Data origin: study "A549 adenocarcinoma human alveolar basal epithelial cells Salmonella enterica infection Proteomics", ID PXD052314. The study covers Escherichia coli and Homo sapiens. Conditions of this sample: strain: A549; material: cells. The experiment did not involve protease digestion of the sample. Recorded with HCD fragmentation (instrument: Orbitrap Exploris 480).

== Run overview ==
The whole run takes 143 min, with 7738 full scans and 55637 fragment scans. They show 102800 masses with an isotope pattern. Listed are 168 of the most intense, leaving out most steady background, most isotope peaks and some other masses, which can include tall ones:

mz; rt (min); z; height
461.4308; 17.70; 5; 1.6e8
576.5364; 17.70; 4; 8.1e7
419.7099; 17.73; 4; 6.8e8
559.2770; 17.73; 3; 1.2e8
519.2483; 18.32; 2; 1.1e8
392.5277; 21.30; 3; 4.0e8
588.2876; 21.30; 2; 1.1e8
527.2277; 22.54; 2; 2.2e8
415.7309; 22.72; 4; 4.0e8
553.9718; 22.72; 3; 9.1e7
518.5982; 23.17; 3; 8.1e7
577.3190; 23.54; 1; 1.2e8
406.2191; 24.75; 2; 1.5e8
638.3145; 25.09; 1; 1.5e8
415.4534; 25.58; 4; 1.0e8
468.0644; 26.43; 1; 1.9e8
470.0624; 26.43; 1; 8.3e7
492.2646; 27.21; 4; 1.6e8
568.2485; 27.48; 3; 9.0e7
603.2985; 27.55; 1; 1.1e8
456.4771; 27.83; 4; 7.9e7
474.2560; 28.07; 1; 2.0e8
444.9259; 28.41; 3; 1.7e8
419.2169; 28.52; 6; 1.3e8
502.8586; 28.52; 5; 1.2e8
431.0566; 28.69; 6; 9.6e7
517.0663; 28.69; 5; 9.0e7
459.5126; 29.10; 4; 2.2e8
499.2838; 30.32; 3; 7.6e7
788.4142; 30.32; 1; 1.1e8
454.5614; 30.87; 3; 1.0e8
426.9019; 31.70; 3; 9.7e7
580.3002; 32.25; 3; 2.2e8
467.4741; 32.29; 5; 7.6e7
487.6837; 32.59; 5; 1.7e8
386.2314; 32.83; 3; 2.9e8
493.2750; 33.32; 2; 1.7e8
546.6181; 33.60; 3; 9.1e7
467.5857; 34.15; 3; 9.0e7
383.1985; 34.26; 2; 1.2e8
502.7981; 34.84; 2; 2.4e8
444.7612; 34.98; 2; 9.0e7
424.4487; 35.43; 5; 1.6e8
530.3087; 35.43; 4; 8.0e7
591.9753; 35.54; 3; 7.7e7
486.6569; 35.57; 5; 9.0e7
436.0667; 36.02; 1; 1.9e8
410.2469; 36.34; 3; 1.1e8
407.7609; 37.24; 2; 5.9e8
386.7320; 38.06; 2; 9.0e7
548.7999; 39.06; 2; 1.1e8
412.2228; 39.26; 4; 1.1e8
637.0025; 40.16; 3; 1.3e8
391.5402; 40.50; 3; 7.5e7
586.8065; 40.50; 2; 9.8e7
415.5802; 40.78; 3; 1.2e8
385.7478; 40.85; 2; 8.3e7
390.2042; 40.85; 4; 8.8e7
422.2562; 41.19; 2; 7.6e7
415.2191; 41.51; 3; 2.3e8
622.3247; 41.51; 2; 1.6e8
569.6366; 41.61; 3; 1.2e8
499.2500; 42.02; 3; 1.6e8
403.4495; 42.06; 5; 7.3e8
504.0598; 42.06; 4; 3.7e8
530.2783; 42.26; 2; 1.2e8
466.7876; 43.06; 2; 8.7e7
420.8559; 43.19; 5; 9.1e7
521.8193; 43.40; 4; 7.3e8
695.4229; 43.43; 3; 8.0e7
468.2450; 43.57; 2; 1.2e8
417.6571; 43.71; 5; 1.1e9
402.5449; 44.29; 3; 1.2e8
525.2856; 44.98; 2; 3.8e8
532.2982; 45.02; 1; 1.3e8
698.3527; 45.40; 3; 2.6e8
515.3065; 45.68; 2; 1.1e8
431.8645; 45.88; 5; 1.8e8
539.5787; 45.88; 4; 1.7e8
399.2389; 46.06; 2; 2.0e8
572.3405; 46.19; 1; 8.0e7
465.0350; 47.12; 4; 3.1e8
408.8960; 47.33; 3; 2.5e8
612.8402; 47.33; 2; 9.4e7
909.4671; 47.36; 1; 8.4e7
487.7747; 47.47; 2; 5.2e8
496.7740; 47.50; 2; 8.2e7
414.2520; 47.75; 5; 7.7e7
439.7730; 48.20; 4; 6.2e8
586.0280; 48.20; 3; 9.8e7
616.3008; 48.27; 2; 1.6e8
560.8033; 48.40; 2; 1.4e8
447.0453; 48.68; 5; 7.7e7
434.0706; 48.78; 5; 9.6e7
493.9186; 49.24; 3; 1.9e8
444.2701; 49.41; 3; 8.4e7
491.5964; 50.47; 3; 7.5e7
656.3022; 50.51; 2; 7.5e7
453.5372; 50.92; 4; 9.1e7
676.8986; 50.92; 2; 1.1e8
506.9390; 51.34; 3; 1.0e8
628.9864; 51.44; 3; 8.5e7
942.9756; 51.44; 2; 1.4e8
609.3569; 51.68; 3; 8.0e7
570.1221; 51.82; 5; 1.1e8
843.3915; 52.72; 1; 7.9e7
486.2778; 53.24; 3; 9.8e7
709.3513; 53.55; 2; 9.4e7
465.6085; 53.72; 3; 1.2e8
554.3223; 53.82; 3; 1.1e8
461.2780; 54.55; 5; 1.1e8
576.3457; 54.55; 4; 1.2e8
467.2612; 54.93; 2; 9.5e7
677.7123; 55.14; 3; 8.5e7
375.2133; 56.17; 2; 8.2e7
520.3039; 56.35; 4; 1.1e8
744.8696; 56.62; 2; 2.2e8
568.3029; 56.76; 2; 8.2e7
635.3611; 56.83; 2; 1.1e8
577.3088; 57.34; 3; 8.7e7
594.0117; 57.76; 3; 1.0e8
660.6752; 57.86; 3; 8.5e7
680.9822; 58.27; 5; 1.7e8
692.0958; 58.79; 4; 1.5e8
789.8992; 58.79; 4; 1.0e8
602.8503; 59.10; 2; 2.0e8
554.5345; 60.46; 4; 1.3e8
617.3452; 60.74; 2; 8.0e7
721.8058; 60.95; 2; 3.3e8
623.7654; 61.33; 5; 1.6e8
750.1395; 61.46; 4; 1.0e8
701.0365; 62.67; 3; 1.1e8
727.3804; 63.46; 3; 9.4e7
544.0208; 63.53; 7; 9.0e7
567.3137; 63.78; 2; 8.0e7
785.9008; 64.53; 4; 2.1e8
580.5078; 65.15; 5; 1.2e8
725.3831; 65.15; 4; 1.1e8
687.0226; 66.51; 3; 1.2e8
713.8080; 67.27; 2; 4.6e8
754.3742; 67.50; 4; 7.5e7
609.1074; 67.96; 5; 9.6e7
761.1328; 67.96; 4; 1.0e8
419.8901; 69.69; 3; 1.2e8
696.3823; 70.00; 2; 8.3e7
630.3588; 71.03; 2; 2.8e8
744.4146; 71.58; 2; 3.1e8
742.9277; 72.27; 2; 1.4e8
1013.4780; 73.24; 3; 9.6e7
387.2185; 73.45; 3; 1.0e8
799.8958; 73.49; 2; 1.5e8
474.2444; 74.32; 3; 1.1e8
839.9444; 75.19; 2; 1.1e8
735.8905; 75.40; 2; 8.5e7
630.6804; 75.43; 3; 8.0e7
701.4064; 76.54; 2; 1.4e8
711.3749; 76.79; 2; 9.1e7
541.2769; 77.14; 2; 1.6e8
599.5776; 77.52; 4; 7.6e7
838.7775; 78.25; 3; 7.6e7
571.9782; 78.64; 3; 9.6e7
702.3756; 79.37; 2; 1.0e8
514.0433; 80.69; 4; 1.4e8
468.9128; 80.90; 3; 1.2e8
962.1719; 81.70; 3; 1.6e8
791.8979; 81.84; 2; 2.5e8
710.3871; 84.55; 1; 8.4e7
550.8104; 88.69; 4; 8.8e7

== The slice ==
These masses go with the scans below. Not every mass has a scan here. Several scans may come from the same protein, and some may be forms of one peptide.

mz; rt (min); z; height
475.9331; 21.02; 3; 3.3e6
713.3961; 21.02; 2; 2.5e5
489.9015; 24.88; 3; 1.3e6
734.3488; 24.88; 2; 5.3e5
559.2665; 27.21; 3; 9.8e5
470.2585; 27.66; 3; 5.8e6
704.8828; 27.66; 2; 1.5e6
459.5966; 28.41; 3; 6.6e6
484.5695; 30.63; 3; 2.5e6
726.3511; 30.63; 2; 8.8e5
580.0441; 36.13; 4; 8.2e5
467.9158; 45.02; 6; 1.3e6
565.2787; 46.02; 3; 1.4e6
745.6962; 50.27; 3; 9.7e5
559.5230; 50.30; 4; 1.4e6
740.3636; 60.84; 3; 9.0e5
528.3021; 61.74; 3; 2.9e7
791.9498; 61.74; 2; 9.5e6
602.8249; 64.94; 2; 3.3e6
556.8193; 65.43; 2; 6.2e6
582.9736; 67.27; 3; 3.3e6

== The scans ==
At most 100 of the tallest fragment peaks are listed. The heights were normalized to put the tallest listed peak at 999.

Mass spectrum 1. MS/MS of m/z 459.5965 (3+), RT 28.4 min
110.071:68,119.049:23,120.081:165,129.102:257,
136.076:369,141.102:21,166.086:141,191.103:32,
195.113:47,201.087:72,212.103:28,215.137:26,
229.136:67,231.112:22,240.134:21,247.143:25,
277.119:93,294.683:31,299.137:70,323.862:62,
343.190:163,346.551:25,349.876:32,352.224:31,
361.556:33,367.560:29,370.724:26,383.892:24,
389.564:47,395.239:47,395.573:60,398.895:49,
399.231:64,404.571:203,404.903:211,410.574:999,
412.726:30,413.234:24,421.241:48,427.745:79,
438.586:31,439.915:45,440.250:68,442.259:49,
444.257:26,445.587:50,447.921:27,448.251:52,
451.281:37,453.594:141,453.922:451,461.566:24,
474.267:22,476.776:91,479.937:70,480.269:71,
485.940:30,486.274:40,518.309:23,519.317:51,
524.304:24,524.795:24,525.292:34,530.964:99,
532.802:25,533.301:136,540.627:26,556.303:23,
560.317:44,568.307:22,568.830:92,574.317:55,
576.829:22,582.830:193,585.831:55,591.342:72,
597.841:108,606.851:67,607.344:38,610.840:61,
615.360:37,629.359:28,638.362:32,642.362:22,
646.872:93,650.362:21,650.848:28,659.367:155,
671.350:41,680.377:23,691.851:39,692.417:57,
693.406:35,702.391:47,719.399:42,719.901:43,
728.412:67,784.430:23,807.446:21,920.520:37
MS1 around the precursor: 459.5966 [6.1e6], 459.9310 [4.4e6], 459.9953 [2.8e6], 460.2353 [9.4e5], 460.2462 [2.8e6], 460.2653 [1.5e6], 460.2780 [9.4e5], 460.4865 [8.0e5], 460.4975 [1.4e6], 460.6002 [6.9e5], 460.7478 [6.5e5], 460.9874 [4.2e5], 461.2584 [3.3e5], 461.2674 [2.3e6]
Ion assignments: imm. F at 120.081, y1 at 166.086, b4 2+ at 229.136, y2-H2O at 277.119, b6 2+ at 343.190, b7-NH3 2+ at 412.726, b7 2+ at 421.241, prec-H2O 3+ at 453.594, prec-NH3 3+ at 453.922, b8-NH3 2+ at 476.776, b10-NH3 2+ at 597.841, y10 2+ at 610.840, y5 at 692.417, y6 at 807.446, y7 at 920.520
Candidate sequences:
- RSGRLDRKIEF	confident
Source protein: 26S proteasome regulatory subunit 6A (PSMC3, P17980)

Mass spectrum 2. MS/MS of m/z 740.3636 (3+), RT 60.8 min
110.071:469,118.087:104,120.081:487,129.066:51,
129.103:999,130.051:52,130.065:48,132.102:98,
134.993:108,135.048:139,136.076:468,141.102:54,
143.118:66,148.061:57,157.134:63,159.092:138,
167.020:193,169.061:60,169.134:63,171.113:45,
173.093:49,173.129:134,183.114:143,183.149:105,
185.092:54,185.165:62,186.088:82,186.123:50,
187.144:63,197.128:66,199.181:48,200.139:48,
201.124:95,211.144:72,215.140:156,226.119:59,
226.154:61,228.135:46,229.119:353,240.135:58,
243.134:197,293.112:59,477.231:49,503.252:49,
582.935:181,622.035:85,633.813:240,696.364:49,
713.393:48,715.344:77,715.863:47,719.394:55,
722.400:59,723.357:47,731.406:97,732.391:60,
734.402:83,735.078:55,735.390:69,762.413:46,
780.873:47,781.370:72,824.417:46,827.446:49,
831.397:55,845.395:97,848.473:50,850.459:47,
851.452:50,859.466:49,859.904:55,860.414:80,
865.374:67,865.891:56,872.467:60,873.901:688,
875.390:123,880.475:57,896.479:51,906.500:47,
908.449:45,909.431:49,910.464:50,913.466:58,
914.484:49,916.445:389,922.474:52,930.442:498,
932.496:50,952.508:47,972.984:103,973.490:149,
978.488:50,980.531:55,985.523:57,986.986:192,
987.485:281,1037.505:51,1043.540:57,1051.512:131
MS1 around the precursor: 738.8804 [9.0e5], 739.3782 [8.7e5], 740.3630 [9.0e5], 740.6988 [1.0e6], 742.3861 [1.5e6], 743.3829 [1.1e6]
Ion assignments: imm. H at 110.071, y1 at 118.087, imm. Y at 136.076, y2-H2O at 229.119, b11 2+ at 633.813, b12 2+ at 715.344, b13 2+ at 780.873, b13 2+ isotope at 781.370, b14 2+ at 845.395, b15-NH3 2+ at 865.374, b15 2+ at 873.901, b16 2+ at 930.442, b17 2+ at 986.986, b17 2+ isotope at 987.485, b18 2+ at 1051.512
Candidate sequences:
- RRGATELTHEDYMEGILEV	fairly confident
Source protein: 26S proteasome regulatory subunit 6A (PSMC3, P17980)

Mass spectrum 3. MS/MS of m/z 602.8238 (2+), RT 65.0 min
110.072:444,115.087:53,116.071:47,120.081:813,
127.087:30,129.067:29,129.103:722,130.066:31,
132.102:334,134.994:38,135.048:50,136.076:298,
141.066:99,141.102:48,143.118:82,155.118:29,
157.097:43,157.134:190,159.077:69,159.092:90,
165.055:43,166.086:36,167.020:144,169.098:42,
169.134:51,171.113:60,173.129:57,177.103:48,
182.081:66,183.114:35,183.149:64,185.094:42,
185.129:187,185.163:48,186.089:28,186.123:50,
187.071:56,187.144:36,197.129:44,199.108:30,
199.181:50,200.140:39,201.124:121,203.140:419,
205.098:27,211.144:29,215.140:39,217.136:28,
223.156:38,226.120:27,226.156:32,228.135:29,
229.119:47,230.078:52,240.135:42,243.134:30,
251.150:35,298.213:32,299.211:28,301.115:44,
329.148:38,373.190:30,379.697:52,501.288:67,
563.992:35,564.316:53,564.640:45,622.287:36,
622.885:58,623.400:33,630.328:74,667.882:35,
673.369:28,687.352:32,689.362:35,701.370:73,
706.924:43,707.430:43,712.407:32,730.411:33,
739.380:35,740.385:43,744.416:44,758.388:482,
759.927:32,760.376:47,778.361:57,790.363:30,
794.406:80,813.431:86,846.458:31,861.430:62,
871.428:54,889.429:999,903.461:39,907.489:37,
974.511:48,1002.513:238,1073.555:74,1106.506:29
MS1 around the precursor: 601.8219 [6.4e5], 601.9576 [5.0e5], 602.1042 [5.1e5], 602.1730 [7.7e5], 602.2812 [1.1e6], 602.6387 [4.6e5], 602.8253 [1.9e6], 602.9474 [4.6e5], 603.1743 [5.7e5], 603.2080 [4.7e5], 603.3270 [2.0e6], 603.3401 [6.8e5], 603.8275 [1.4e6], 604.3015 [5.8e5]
Ion assignments: y1 at 132.102, b2-NH3 at 183.114, y2-H2O at 185.129, b2 at 200.140, y2 at 203.140, y3-H2O at 298.213, b3 at 299.211, internal-AVCV at 373.190, b8 2+ at 379.697, b5 at 501.288, b6 at 630.328, a7 at 673.369, b7 at 701.370, b8-H2O at 740.385, b8 at 758.388, a9 at 861.430, b9 at 889.429, b10 at 1002.513, b11 at 1073.555
Candidate sequences:
- KAVCVEAGMIAL	confident
Source protein: 26S proteasome regulatory subunit 6A (PSMC3, P17980)

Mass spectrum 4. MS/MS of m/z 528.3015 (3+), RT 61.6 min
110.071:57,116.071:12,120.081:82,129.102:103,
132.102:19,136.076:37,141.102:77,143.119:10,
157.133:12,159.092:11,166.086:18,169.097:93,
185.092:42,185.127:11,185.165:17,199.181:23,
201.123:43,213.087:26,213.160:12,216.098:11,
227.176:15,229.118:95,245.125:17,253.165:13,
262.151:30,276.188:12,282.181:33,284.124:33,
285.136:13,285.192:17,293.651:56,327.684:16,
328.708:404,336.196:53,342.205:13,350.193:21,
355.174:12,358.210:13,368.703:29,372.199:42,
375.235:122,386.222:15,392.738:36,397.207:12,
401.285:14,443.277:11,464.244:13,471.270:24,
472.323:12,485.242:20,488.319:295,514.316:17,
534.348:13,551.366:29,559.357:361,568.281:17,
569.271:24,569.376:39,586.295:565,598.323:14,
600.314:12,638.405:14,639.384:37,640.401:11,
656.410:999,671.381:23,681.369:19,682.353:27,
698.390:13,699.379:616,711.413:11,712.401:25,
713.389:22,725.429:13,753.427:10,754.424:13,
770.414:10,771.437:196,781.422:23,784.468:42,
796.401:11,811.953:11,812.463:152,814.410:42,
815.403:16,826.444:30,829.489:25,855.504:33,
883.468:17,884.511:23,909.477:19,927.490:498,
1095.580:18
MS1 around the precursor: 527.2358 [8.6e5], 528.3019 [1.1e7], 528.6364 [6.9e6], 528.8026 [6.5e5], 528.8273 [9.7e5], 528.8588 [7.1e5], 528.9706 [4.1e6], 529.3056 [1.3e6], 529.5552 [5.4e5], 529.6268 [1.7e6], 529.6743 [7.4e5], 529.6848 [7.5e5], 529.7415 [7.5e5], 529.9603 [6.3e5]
Ion assignments: internal-PA-CO at 141.102, internal-AL-CO at 157.133, internal-PA at 169.097, internal-DP-CO at 185.092, internal-AL at 185.127, internal-IL-CO at 199.181, internal-DI-CO at 201.123, internal-DP at 213.087, b2 at 216.098, internal-IL at 227.176, internal-DI at 229.118, y2-NH3 at 245.125, y2 at 262.151, internal-PAL at 282.181, internal-DPA at 284.124, b5-NH3 2+ at 285.136, b5 2+ at 293.651, y6 2+ at 328.708, internal-DIL at 342.205, b6 2+ at 350.193, b3-NH3 at 355.174, y3-NH3 at 358.210, b3 at 372.199, y3 at 375.235, y7 2+ at 386.222, internal-LDPA at 397.207, b8 2+ at 464.244, b4 at 471.270, y4 at 488.319, internal-PALLR at 551.366, y5 at 559.357, b5-H2O at 568.281, b5-NH3 at 569.271, b5 at 586.295, y6-H2O at 638.405, y6-NH3 at 639.384, y6 at 656.410, a6 at 671.381, b6-H2O at 681.369, b6-NH3 at 682.353, b6 at 699.379, y7-H2O at 753.427, y7 at 771.437, a7 at 784.468, b7 at 812.463, b8-H2O at 909.477, b8 at 927.490, b10 at 1095.580
Candidate sequences:
- TNRVDILDPALLRS	confident
Source protein: 26S proteasome regulatory subunit 6A (PSMC3, P17980)

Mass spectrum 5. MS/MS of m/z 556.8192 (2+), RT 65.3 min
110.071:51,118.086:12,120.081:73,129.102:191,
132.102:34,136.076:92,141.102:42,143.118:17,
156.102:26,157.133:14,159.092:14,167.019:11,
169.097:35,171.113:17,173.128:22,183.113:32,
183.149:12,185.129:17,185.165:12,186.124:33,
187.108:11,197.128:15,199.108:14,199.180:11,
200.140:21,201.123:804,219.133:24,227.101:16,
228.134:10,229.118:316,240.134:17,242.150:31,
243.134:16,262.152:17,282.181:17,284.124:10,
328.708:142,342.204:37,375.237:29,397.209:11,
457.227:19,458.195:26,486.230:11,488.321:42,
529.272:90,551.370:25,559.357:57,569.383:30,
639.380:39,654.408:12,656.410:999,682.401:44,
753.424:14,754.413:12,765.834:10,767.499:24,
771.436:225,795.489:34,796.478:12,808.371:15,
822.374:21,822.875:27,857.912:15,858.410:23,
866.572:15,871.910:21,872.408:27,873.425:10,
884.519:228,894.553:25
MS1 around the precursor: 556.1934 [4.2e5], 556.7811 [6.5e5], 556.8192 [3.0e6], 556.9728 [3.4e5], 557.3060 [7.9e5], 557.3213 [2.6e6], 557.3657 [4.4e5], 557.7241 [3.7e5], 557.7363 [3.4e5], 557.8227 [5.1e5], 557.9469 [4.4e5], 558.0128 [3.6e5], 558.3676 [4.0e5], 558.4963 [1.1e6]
Compared with scan 4, this peptide measures about 470.26 Da lighter. The peaks in common include that scan's y2, y3, y4, y5, y6, y6 2+ and y7. Moved by the same mass: that scan's b6 to 229.118 (b2 here), b7 to 342.204 (b3 here), b8 to 457.227 (b4 here).
Ion assignments: internal-PA-CO at 141.102, internal-AL-CO at 157.133, internal-PA at 169.097, internal-AL at 185.129, a2 at 201.123, b2 at 229.118, y2 at 262.152, internal-PAL at 282.181, internal-DPA at 284.124, y6 2+ at 328.708, b3 at 342.204, y3 at 375.237, internal-LDPA at 397.209, b4 at 457.227, y4 at 488.321, internal-PALLR at 551.370, y5 at 559.357, y6-NH3 at 639.380, y6 at 656.410, y7-H2O at 753.424, y7-NH3 at 754.413, y7 at 771.436, y8 at 884.519
Candidate sequences:
- DILDPALLRS	confident
Source protein: 26S proteasome regulatory subunit 6A (PSMC3, P17980)

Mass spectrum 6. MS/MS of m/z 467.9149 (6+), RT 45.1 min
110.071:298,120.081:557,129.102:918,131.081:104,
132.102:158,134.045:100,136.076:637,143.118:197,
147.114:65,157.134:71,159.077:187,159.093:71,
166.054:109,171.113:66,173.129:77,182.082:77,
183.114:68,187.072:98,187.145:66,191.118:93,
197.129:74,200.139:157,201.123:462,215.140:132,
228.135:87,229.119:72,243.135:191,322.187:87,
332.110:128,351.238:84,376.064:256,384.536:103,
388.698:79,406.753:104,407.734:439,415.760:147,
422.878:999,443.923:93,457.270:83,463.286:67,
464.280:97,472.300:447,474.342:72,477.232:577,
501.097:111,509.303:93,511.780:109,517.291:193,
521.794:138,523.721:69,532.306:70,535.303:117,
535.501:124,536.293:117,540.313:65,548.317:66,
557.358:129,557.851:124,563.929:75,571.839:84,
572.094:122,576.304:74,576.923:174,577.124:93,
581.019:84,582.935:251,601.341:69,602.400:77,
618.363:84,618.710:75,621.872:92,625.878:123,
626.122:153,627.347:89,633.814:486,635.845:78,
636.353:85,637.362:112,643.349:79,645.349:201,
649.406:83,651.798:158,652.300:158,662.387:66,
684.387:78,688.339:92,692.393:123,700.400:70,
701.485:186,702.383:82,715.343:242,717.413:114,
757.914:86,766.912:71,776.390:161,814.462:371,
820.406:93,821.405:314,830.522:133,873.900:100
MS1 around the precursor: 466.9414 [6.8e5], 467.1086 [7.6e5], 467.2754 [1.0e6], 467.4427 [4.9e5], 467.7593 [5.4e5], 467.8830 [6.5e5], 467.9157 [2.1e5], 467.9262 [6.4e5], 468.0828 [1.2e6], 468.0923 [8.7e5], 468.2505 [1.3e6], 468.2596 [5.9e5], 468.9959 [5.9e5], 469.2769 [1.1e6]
Compared with scan 2, the neutral mass is about 583.38 Da heavier. Recurring here: scan 2's b11 2+, b12 2+ and b15 2+.
Ion assignments: imm. H at 110.071, y1-H2O at 129.102, imm. Y at 136.076, y1 at 147.114, y6 2+ at 351.238, b10 3+ at 384.536, y7-H2O 2+ at 406.753, y7 2+ at 415.760, b11 3+ at 422.878, y8 2+ at 472.300, y4 at 474.342, b12 3+ at 477.232, b9 2+ at 511.780, y10 2+ at 557.358, b14 3+ at 563.929, b10 2+ at 576.304, b15 3+ at 582.935, y5 at 602.400, y11 2+ at 621.872, b11 2+ at 633.814, b12 2+ at 715.343, y7 at 830.522, b15 2+ at 873.900
Candidate sequences:
- RRGATELTHEDYMEGILEVQAKKK	confident
Source protein: 26S proteasome regulatory subunit 6A (PSMC3, P17980)

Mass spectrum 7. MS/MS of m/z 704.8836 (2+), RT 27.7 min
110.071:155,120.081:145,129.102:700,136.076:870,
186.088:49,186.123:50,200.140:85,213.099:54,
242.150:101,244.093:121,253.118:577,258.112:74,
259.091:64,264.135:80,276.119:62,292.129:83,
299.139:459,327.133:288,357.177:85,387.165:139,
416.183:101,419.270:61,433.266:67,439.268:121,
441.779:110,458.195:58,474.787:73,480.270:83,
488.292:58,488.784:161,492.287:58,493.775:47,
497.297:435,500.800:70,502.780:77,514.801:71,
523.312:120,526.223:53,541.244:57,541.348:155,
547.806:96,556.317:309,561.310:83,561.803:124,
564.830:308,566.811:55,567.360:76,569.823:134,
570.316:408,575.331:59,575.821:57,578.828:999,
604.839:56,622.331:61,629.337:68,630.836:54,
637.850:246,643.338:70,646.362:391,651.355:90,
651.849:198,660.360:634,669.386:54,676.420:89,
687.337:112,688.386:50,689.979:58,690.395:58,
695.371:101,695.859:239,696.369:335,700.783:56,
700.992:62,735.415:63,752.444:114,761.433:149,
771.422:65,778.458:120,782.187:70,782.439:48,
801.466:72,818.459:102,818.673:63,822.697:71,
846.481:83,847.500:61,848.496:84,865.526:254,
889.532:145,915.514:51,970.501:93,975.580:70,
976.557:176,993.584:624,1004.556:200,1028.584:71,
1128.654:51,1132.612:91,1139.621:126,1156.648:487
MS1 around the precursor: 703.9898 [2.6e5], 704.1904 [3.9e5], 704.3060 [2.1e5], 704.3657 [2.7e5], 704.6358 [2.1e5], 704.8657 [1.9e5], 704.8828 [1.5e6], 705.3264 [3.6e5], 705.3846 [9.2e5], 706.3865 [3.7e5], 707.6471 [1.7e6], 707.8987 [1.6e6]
Ion assignments: imm. Y at 136.076, internal-AN at 186.088, internal-AK at 200.140, internal-LQ at 242.150, y2 at 253.118, internal-QY-CO at 264.135, internal-QY at 292.129, internal-YY-CO at 299.139, internal-YY at 327.133, y3 at 416.183, b8 2+ at 433.266, b4 at 439.268, b9-H2O 2+ at 488.292, b9-NH3 2+ at 488.784, b9 2+ at 497.297, b5 at 567.360, b10-H2O 2+ at 569.823, b10-NH3 2+ at 570.316, b10 2+ at 578.828, b11-H2O 2+ at 651.355, b11-NH3 2+ at 651.849, b11 2+ at 660.360, prec-NH3 2+ at 696.369, b7-NH3 at 735.415, b7 at 752.444, b8-NH3 at 848.496, b8 at 865.526, y8 at 970.501, b9-H2O at 975.580, b9-NH3 at 976.557, b9 at 993.584, a10 at 1128.654, b10-NH3 at 1139.621, b10 at 1156.648
Candidate sequences:
- [-17.0265]-QAKKKANLQYYA	confident
Source protein: 26S proteasome regulatory subunit 6A (PSMC3, P17980)

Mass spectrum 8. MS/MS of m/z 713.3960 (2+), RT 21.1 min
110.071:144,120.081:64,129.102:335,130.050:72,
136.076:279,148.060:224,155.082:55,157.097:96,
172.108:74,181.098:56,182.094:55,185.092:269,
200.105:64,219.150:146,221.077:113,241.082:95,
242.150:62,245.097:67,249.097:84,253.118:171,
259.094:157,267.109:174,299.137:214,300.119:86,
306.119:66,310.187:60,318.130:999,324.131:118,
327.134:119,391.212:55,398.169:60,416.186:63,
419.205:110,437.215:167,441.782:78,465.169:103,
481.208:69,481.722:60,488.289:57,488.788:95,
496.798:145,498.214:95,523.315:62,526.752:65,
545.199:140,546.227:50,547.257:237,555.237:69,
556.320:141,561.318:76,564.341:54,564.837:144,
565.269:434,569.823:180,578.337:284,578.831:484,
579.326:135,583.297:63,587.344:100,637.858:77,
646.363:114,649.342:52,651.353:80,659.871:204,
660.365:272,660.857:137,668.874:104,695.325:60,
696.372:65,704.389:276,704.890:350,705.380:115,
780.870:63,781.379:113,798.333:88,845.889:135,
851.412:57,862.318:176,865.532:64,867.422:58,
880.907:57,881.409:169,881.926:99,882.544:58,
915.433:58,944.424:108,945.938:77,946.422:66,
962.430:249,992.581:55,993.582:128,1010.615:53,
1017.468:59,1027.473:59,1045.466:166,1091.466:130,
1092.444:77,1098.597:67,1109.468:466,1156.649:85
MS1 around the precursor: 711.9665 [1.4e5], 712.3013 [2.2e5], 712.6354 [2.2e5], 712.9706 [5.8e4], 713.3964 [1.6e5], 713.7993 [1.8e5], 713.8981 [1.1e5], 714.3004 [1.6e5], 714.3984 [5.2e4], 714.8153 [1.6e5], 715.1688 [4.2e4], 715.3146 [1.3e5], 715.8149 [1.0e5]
Against scan 7, this peptide measures about 17.02 Da heavier. Recurring here: scan 7's y2 and y3. Moved by the same mass, divided by the ion's charge: that scan's b8 to 882.544, b8 2+ to 441.782, b9 to 1010.615, b10 2+ to 587.344, b11 2+ to 668.874.
Ion assignments: imm. Y at 136.076, a2 at 172.108, b2-H2O at 182.094, b2 at 200.105, y2 at 253.118, b3-H2O at 310.187, y3 at 416.186, b8 2+ at 441.782, b9-H2O 2+ at 496.798, b10-H2O 2+ at 578.337, b10-NH3 2+ at 578.831, b10 2+ at 587.344, b11-H2O 2+ at 659.871, b11-NH3 2+ at 660.365, b11 2+ at 668.874, prec-H2O 2+ at 704.389, prec-NH3 2+ at 704.890, b8-NH3 at 865.532, b8 at 882.544, b9-NH3 at 993.582, b9 at 1010.615, y9 at 1098.597, b10-NH3 at 1156.649
Candidate sequences:
- QAKKKANLQYYA	confident
Source protein: 26S proteasome regulatory subunit 6A (PSMC3, P17980)

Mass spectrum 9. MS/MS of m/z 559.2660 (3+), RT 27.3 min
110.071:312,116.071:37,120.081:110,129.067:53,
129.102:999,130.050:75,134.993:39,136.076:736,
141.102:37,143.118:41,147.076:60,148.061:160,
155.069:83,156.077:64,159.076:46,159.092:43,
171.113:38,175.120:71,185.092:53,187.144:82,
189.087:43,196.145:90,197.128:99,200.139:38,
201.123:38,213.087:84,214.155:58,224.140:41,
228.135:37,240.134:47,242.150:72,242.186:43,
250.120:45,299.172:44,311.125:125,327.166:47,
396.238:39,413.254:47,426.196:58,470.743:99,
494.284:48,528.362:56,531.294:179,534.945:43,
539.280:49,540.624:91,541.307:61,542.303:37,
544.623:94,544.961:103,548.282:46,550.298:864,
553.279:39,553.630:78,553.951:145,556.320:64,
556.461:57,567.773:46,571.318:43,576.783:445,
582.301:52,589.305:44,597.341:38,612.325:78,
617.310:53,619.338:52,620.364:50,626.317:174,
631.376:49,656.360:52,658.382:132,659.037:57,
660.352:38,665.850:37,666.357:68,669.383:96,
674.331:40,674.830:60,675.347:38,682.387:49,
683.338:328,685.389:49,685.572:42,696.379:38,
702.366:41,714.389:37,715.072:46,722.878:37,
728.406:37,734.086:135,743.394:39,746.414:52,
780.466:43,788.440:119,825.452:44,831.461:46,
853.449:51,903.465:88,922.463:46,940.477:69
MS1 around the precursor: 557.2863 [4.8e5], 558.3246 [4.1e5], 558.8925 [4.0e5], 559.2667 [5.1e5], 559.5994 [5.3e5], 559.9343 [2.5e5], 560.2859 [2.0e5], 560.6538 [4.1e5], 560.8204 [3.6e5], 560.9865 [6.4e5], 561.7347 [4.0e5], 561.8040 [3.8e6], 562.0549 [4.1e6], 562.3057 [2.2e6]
Ion assignments: imm. H at 110.071, y1-H2O at 130.050, imm. Y at 136.076, y1 at 148.061, y2 at 311.125, internal-PDVN at 426.196, b8 2+ at 470.743, b10-H2O 2+ at 567.773, b10 2+ at 576.783, b11-H2O 2+ at 617.310, b11 2+ at 626.317, b12-H2O 2+ at 674.331, b12-NH3 2+ at 674.830, b12 2+ at 683.338, a7 at 825.452, b7 at 853.449, b8-H2O at 922.463, b8 at 940.477
Candidate sequences:
- HSRKMNVSPDVNYE	fairly confident
Source protein: 26S proteasome regulatory subunit 6A (PSMC3, P17980)

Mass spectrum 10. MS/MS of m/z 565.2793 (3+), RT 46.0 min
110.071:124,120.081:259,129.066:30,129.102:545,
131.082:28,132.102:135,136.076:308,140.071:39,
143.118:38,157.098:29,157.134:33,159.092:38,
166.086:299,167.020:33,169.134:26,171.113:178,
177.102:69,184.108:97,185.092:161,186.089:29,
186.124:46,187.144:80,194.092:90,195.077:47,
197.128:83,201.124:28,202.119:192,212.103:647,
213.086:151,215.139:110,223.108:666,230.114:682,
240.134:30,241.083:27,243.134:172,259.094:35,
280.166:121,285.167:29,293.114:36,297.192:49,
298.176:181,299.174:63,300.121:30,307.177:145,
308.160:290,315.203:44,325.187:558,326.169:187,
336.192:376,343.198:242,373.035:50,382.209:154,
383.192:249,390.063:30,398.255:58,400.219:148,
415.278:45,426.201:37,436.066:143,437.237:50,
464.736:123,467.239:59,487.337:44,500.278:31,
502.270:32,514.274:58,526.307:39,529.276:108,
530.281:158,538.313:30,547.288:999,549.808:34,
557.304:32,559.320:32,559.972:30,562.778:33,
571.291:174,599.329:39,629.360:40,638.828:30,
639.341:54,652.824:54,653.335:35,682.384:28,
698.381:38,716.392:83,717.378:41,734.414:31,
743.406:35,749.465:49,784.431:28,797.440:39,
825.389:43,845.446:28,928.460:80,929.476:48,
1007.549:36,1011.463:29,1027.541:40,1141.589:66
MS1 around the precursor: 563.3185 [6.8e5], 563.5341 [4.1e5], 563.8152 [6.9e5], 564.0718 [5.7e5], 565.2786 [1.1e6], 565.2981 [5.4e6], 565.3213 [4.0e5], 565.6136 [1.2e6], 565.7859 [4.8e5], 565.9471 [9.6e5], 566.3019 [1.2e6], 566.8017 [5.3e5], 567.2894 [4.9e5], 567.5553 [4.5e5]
Ion assignments: y1 at 132.102, imm. Y at 136.076, y2-H2O at 243.134, b8 2+ at 464.736, b9 2+ at 514.274, b4 at 530.281, b10-NH3 2+ at 562.778, b10 2+ at 571.291, b5 at 629.360, b11 2+ at 652.824, b6-H2O at 698.381, b6 at 716.392, b8 at 928.460, b9 at 1027.541, b10 at 1141.589
Candidate sequences:
- RKMNVSPDVNYEEL	fairly confident
Source protein: 26S proteasome regulatory subunit 6A (PSMC3, P17980)

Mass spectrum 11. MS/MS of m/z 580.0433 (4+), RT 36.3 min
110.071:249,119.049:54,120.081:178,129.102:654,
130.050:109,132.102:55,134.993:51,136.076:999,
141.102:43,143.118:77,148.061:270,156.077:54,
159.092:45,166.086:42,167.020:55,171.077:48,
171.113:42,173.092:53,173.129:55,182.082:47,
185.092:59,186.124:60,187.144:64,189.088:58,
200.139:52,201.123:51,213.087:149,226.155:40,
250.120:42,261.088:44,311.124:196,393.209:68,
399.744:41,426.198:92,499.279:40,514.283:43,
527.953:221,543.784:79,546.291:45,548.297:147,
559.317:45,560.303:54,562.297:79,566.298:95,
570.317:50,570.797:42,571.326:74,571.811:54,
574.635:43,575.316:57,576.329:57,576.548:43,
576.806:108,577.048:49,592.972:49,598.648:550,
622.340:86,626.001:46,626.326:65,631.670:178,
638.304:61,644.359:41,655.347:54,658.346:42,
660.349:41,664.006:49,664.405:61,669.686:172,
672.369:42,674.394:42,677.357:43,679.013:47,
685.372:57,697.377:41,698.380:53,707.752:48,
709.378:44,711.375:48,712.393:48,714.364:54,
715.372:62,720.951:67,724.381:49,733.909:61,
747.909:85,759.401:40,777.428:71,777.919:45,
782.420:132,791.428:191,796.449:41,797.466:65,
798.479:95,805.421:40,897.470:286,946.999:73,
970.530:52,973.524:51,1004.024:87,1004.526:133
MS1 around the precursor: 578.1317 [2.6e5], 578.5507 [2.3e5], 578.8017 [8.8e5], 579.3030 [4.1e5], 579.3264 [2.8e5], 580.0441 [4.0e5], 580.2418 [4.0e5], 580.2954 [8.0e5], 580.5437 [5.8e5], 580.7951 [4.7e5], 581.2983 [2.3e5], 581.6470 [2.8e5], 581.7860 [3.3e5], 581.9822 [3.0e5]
Relative to scan 9, this peptide measures about 641.37 Da heavier. The peaks in common include scan 9's y1 and y2. Moved by the same mass, divided by the ion's charge: scan 9's b8 2+ to 791.428 (b13 2+ here), b10 2+ to 897.470 (b15 2+ here), b11 2+ to 946.999 (b16 2+ here), b12 2+ to 1004.024 (b17 2+ here).
Ion assignments: imm. H at 110.071, y1-H2O at 130.050, imm. Y at 136.076, y1 at 148.061, internal-SP at 185.092, b3 2+ at 201.123, internal-PD at 213.087, y2 at 311.124, internal-PDVN at 426.198, b13 3+ at 527.953, b14 3+ at 560.303, b15 3+ at 598.648, b16 3+ at 631.670, b17 3+ at 669.686, b11 2+ at 698.380, b12 2+ at 747.909, b13-H2O 2+ at 782.420, b13 2+ at 791.428, b15 2+ at 897.470, b16 2+ at 946.999, b17 2+ at 1004.024, b17 2+ isotope at 1004.526
Candidate sequences:
- RIMQIHSRKMNVSPDVNYE	confident
Source protein: 26S proteasome regulatory subunit 6A (PSMC3, P17980)

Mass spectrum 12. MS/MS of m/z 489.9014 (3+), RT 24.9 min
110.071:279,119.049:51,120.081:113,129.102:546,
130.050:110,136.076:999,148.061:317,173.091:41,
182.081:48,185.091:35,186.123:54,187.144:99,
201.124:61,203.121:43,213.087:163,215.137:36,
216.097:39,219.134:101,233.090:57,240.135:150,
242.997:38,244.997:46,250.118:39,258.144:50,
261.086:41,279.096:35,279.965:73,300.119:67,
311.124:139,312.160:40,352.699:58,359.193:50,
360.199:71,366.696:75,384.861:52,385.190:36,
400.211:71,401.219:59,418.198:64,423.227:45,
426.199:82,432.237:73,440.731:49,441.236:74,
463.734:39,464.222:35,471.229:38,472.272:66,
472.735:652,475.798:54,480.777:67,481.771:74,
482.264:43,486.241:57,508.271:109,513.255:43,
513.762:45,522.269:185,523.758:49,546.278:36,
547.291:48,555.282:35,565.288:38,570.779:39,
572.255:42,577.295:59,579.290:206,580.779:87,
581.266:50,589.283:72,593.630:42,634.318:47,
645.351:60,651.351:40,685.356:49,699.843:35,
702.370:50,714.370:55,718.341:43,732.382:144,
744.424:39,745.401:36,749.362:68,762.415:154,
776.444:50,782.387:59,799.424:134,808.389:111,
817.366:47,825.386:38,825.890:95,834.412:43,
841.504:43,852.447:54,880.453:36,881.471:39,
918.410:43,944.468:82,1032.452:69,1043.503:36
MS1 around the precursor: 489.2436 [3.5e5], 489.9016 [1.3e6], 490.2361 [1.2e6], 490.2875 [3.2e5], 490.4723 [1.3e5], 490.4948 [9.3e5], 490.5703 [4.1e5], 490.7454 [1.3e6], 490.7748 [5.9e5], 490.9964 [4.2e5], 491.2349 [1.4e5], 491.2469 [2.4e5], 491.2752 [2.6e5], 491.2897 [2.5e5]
Against scan 9, the neutral mass is about 208.09 Da lighter. The peaks in common include scan 9's y1 and y2. Shifted by that mass, divided by the ion's charge: scan 9's b7 to 645.351 (b5 here), b8 to 732.382 (b6 here), b8 2+ to 366.696 (b6 2+ here), b10 2+ to 472.735 (b8 2+ here), b11 2+ to 522.269 (b9 2+ here).
Ion assignments: y1-H2O at 130.050, imm. Y at 136.076, y1 at 148.061, internal-SPD at 300.119, y2 at 311.124, b6 2+ at 366.696, internal-PDVN at 426.199, b3 at 432.237, b8-H2O 2+ at 463.734, b8-NH3 2+ at 464.222, b8 2+ at 472.735, b9 2+ at 522.269, b4 at 546.278, b10-NH3 2+ at 570.779, b10 2+ at 579.290, b5 at 645.351, b6-H2O at 714.370, b6 at 732.382, b8 at 944.468
Candidate sequences:
- RKM[+15.9949]NVSPDVNYE	confident
Source protein: 26S proteasome regulatory subunit 6A (PSMC3, P17980)

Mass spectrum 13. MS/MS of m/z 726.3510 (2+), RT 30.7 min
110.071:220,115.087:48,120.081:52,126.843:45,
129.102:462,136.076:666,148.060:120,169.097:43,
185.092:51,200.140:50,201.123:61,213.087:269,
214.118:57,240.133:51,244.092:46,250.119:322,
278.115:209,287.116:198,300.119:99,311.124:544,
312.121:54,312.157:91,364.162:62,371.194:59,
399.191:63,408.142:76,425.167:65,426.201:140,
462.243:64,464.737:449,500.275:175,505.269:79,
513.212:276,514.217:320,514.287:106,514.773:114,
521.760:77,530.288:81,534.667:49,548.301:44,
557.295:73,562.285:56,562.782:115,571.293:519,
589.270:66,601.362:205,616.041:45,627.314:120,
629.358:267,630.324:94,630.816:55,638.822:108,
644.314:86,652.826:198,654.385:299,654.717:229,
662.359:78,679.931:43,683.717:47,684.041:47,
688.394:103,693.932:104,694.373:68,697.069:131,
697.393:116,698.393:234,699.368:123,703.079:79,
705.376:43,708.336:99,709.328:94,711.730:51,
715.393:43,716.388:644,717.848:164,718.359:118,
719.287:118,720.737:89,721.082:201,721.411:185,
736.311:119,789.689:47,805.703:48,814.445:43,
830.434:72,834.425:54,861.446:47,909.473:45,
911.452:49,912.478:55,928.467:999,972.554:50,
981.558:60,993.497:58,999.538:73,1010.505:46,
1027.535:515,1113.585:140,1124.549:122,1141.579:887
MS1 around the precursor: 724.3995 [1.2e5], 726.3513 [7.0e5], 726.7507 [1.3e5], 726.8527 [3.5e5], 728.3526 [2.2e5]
Against scan 12, this peptide measures about 15.99 Da lighter. The peaks in common include scan 12's y1 and y2. Moved by the same mass, divided by the ion's charge: that scan's b4 to 530.288, b5 to 629.358, b6 to 716.388, b8 to 928.467, b8 2+ to 464.737.
Ion assignments: imm. Y at 136.076, y1 at 148.060, internal-SP at 185.092, internal-PD at 213.087, internal-NV at 214.118, internal-NY-CO at 250.119, internal-NY at 278.115, internal-SPD at 300.119, y2 at 311.124, internal-PDV at 312.157, internal-VSPD at 399.191, y3-NH3 at 408.142, y3 at 425.167, internal-PDVN at 426.201, b8 2+ at 464.737, b9-H2O 2+ at 505.269, b4 at 530.288, b10-H2O 2+ at 562.285, b10-NH3 2+ at 562.782, b10 2+ at 571.293, a5 at 601.362, b5 at 629.358, b11-NH3 2+ at 644.314, b11 2+ at 652.826, a6 at 688.394, b6 at 716.388, y6-NH3 at 719.287, y6 at 736.311, b8 at 928.467, a9 at 999.538, b9-NH3 at 1010.505, b9 at 1027.535, a10 at 1113.585, b10-NH3 at 1124.549, b10 at 1141.579
Candidate sequences:
- RKMNVSPDVNYE	confident
Source protein: 26S proteasome regulatory subunit 6A (PSMC3, P17980)

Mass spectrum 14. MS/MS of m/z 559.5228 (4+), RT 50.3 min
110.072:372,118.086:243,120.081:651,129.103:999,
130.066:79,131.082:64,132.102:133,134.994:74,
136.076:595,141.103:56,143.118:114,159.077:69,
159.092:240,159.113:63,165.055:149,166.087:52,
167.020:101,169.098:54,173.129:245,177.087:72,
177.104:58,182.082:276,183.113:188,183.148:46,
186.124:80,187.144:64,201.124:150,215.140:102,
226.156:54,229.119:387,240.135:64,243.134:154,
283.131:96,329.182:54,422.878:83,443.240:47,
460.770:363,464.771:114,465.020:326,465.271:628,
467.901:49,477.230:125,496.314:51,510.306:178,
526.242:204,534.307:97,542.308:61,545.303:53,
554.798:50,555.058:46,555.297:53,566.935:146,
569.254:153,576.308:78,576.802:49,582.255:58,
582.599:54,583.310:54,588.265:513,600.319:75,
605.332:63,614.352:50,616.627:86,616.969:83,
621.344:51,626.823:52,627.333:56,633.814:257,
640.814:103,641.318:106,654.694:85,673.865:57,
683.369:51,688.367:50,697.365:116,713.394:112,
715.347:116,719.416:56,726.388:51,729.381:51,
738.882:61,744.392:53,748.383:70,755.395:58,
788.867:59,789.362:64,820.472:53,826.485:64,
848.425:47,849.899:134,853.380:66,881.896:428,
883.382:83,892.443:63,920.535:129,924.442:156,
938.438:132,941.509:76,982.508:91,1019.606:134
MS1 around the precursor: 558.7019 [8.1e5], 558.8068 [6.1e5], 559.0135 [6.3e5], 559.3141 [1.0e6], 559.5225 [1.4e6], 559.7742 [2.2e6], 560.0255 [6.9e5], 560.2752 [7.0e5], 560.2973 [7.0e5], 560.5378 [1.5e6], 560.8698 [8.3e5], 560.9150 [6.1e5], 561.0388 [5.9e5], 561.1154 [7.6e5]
Relative to scan 2, this peptide measures about 15.99 Da heavier. Shared peaks include scan 2's b11 2+, b12 2+ and y1. Moved by the same mass, divided by the ion's charge: that scan's b13 2+ to 788.867, b14 2+ to 853.380, b15 2+ to 881.896, b16 2+ to 938.438.
Ion assignments: imm. H at 110.072, y1 at 118.086, imm. Y at 136.076, b3-NH3 2+ at 177.104, y2-H2O at 229.119, b11 3+ at 422.878, b8 2+ at 443.240, b12 3+ at 477.230, b13 3+ at 526.242, b5 at 542.308, b14 3+ at 569.254, b10 2+ at 576.308, b15 3+ at 588.265, b11 2+ at 633.814, b12 2+ at 715.347, b13 2+ at 788.867, b13 2+ isotope at 789.362, b14 2+ at 853.380, b15 2+ at 881.896, b16 2+ at 938.438
Candidate sequences:
- RRGATELTHEDYM[+15.9949]EGILEV	confident
Source protein: 26S proteasome regulatory subunit 6A (PSMC3, P17980)

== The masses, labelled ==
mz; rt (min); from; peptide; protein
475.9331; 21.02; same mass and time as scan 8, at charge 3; QAKKKANLQYYA; PSMC3
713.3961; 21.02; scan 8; QAKKKANLQYYA; PSMC3
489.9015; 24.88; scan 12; RKM[+15.9949]NVSPDVNYE; PSMC3
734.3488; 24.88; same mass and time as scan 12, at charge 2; RKM[+15.9949]NVSPDVNYE; PSMC3
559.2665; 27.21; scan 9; HSRKMNVSPDVNYE; PSMC3
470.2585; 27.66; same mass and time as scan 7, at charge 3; [-17.0265]-QAKKKANLQYYA; PSMC3
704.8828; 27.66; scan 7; [-17.0265]-QAKKKANLQYYA; PSMC3
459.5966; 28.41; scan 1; RSGRLDRKIEF; PSMC3
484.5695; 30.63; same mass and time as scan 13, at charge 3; RKMNVSPDVNYE; PSMC3
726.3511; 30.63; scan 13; RKMNVSPDVNYE; PSMC3
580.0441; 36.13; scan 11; RIMQIHSRKMNVSPDVNYE; PSMC3
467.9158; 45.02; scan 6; RRGATELTHEDYMEGILEVQAKKK; PSMC3
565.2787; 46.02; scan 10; RKMNVSPDVNYEEL; PSMC3
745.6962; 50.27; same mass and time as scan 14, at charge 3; RRGATELTHEDYM[+15.9949]EGILEV; PSMC3
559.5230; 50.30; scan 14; RRGATELTHEDYM[+15.9949]EGILEV; PSMC3
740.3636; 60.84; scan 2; RRGATELTHEDYMEGILEV; PSMC3
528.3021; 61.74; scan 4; TNRVDILDPALLRS; PSMC3
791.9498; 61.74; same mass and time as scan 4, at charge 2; TNRVDILDPALLRS; PSMC3
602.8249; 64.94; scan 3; KAVCVEAGMIAL; PSMC3
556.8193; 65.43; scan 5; DILDPALLRS; PSMC3
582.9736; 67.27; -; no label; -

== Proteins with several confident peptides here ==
- Scans 1, 2, 3, 4, 5, 6, 7, 8, 9, 10, 11, 12, 13 and 14: 11 peptides of 26S proteasome regulatory subunit 6A (PSMC3, P17980). These scans cover residues 332-354, 364-384 and 397-439 of its 439 residues.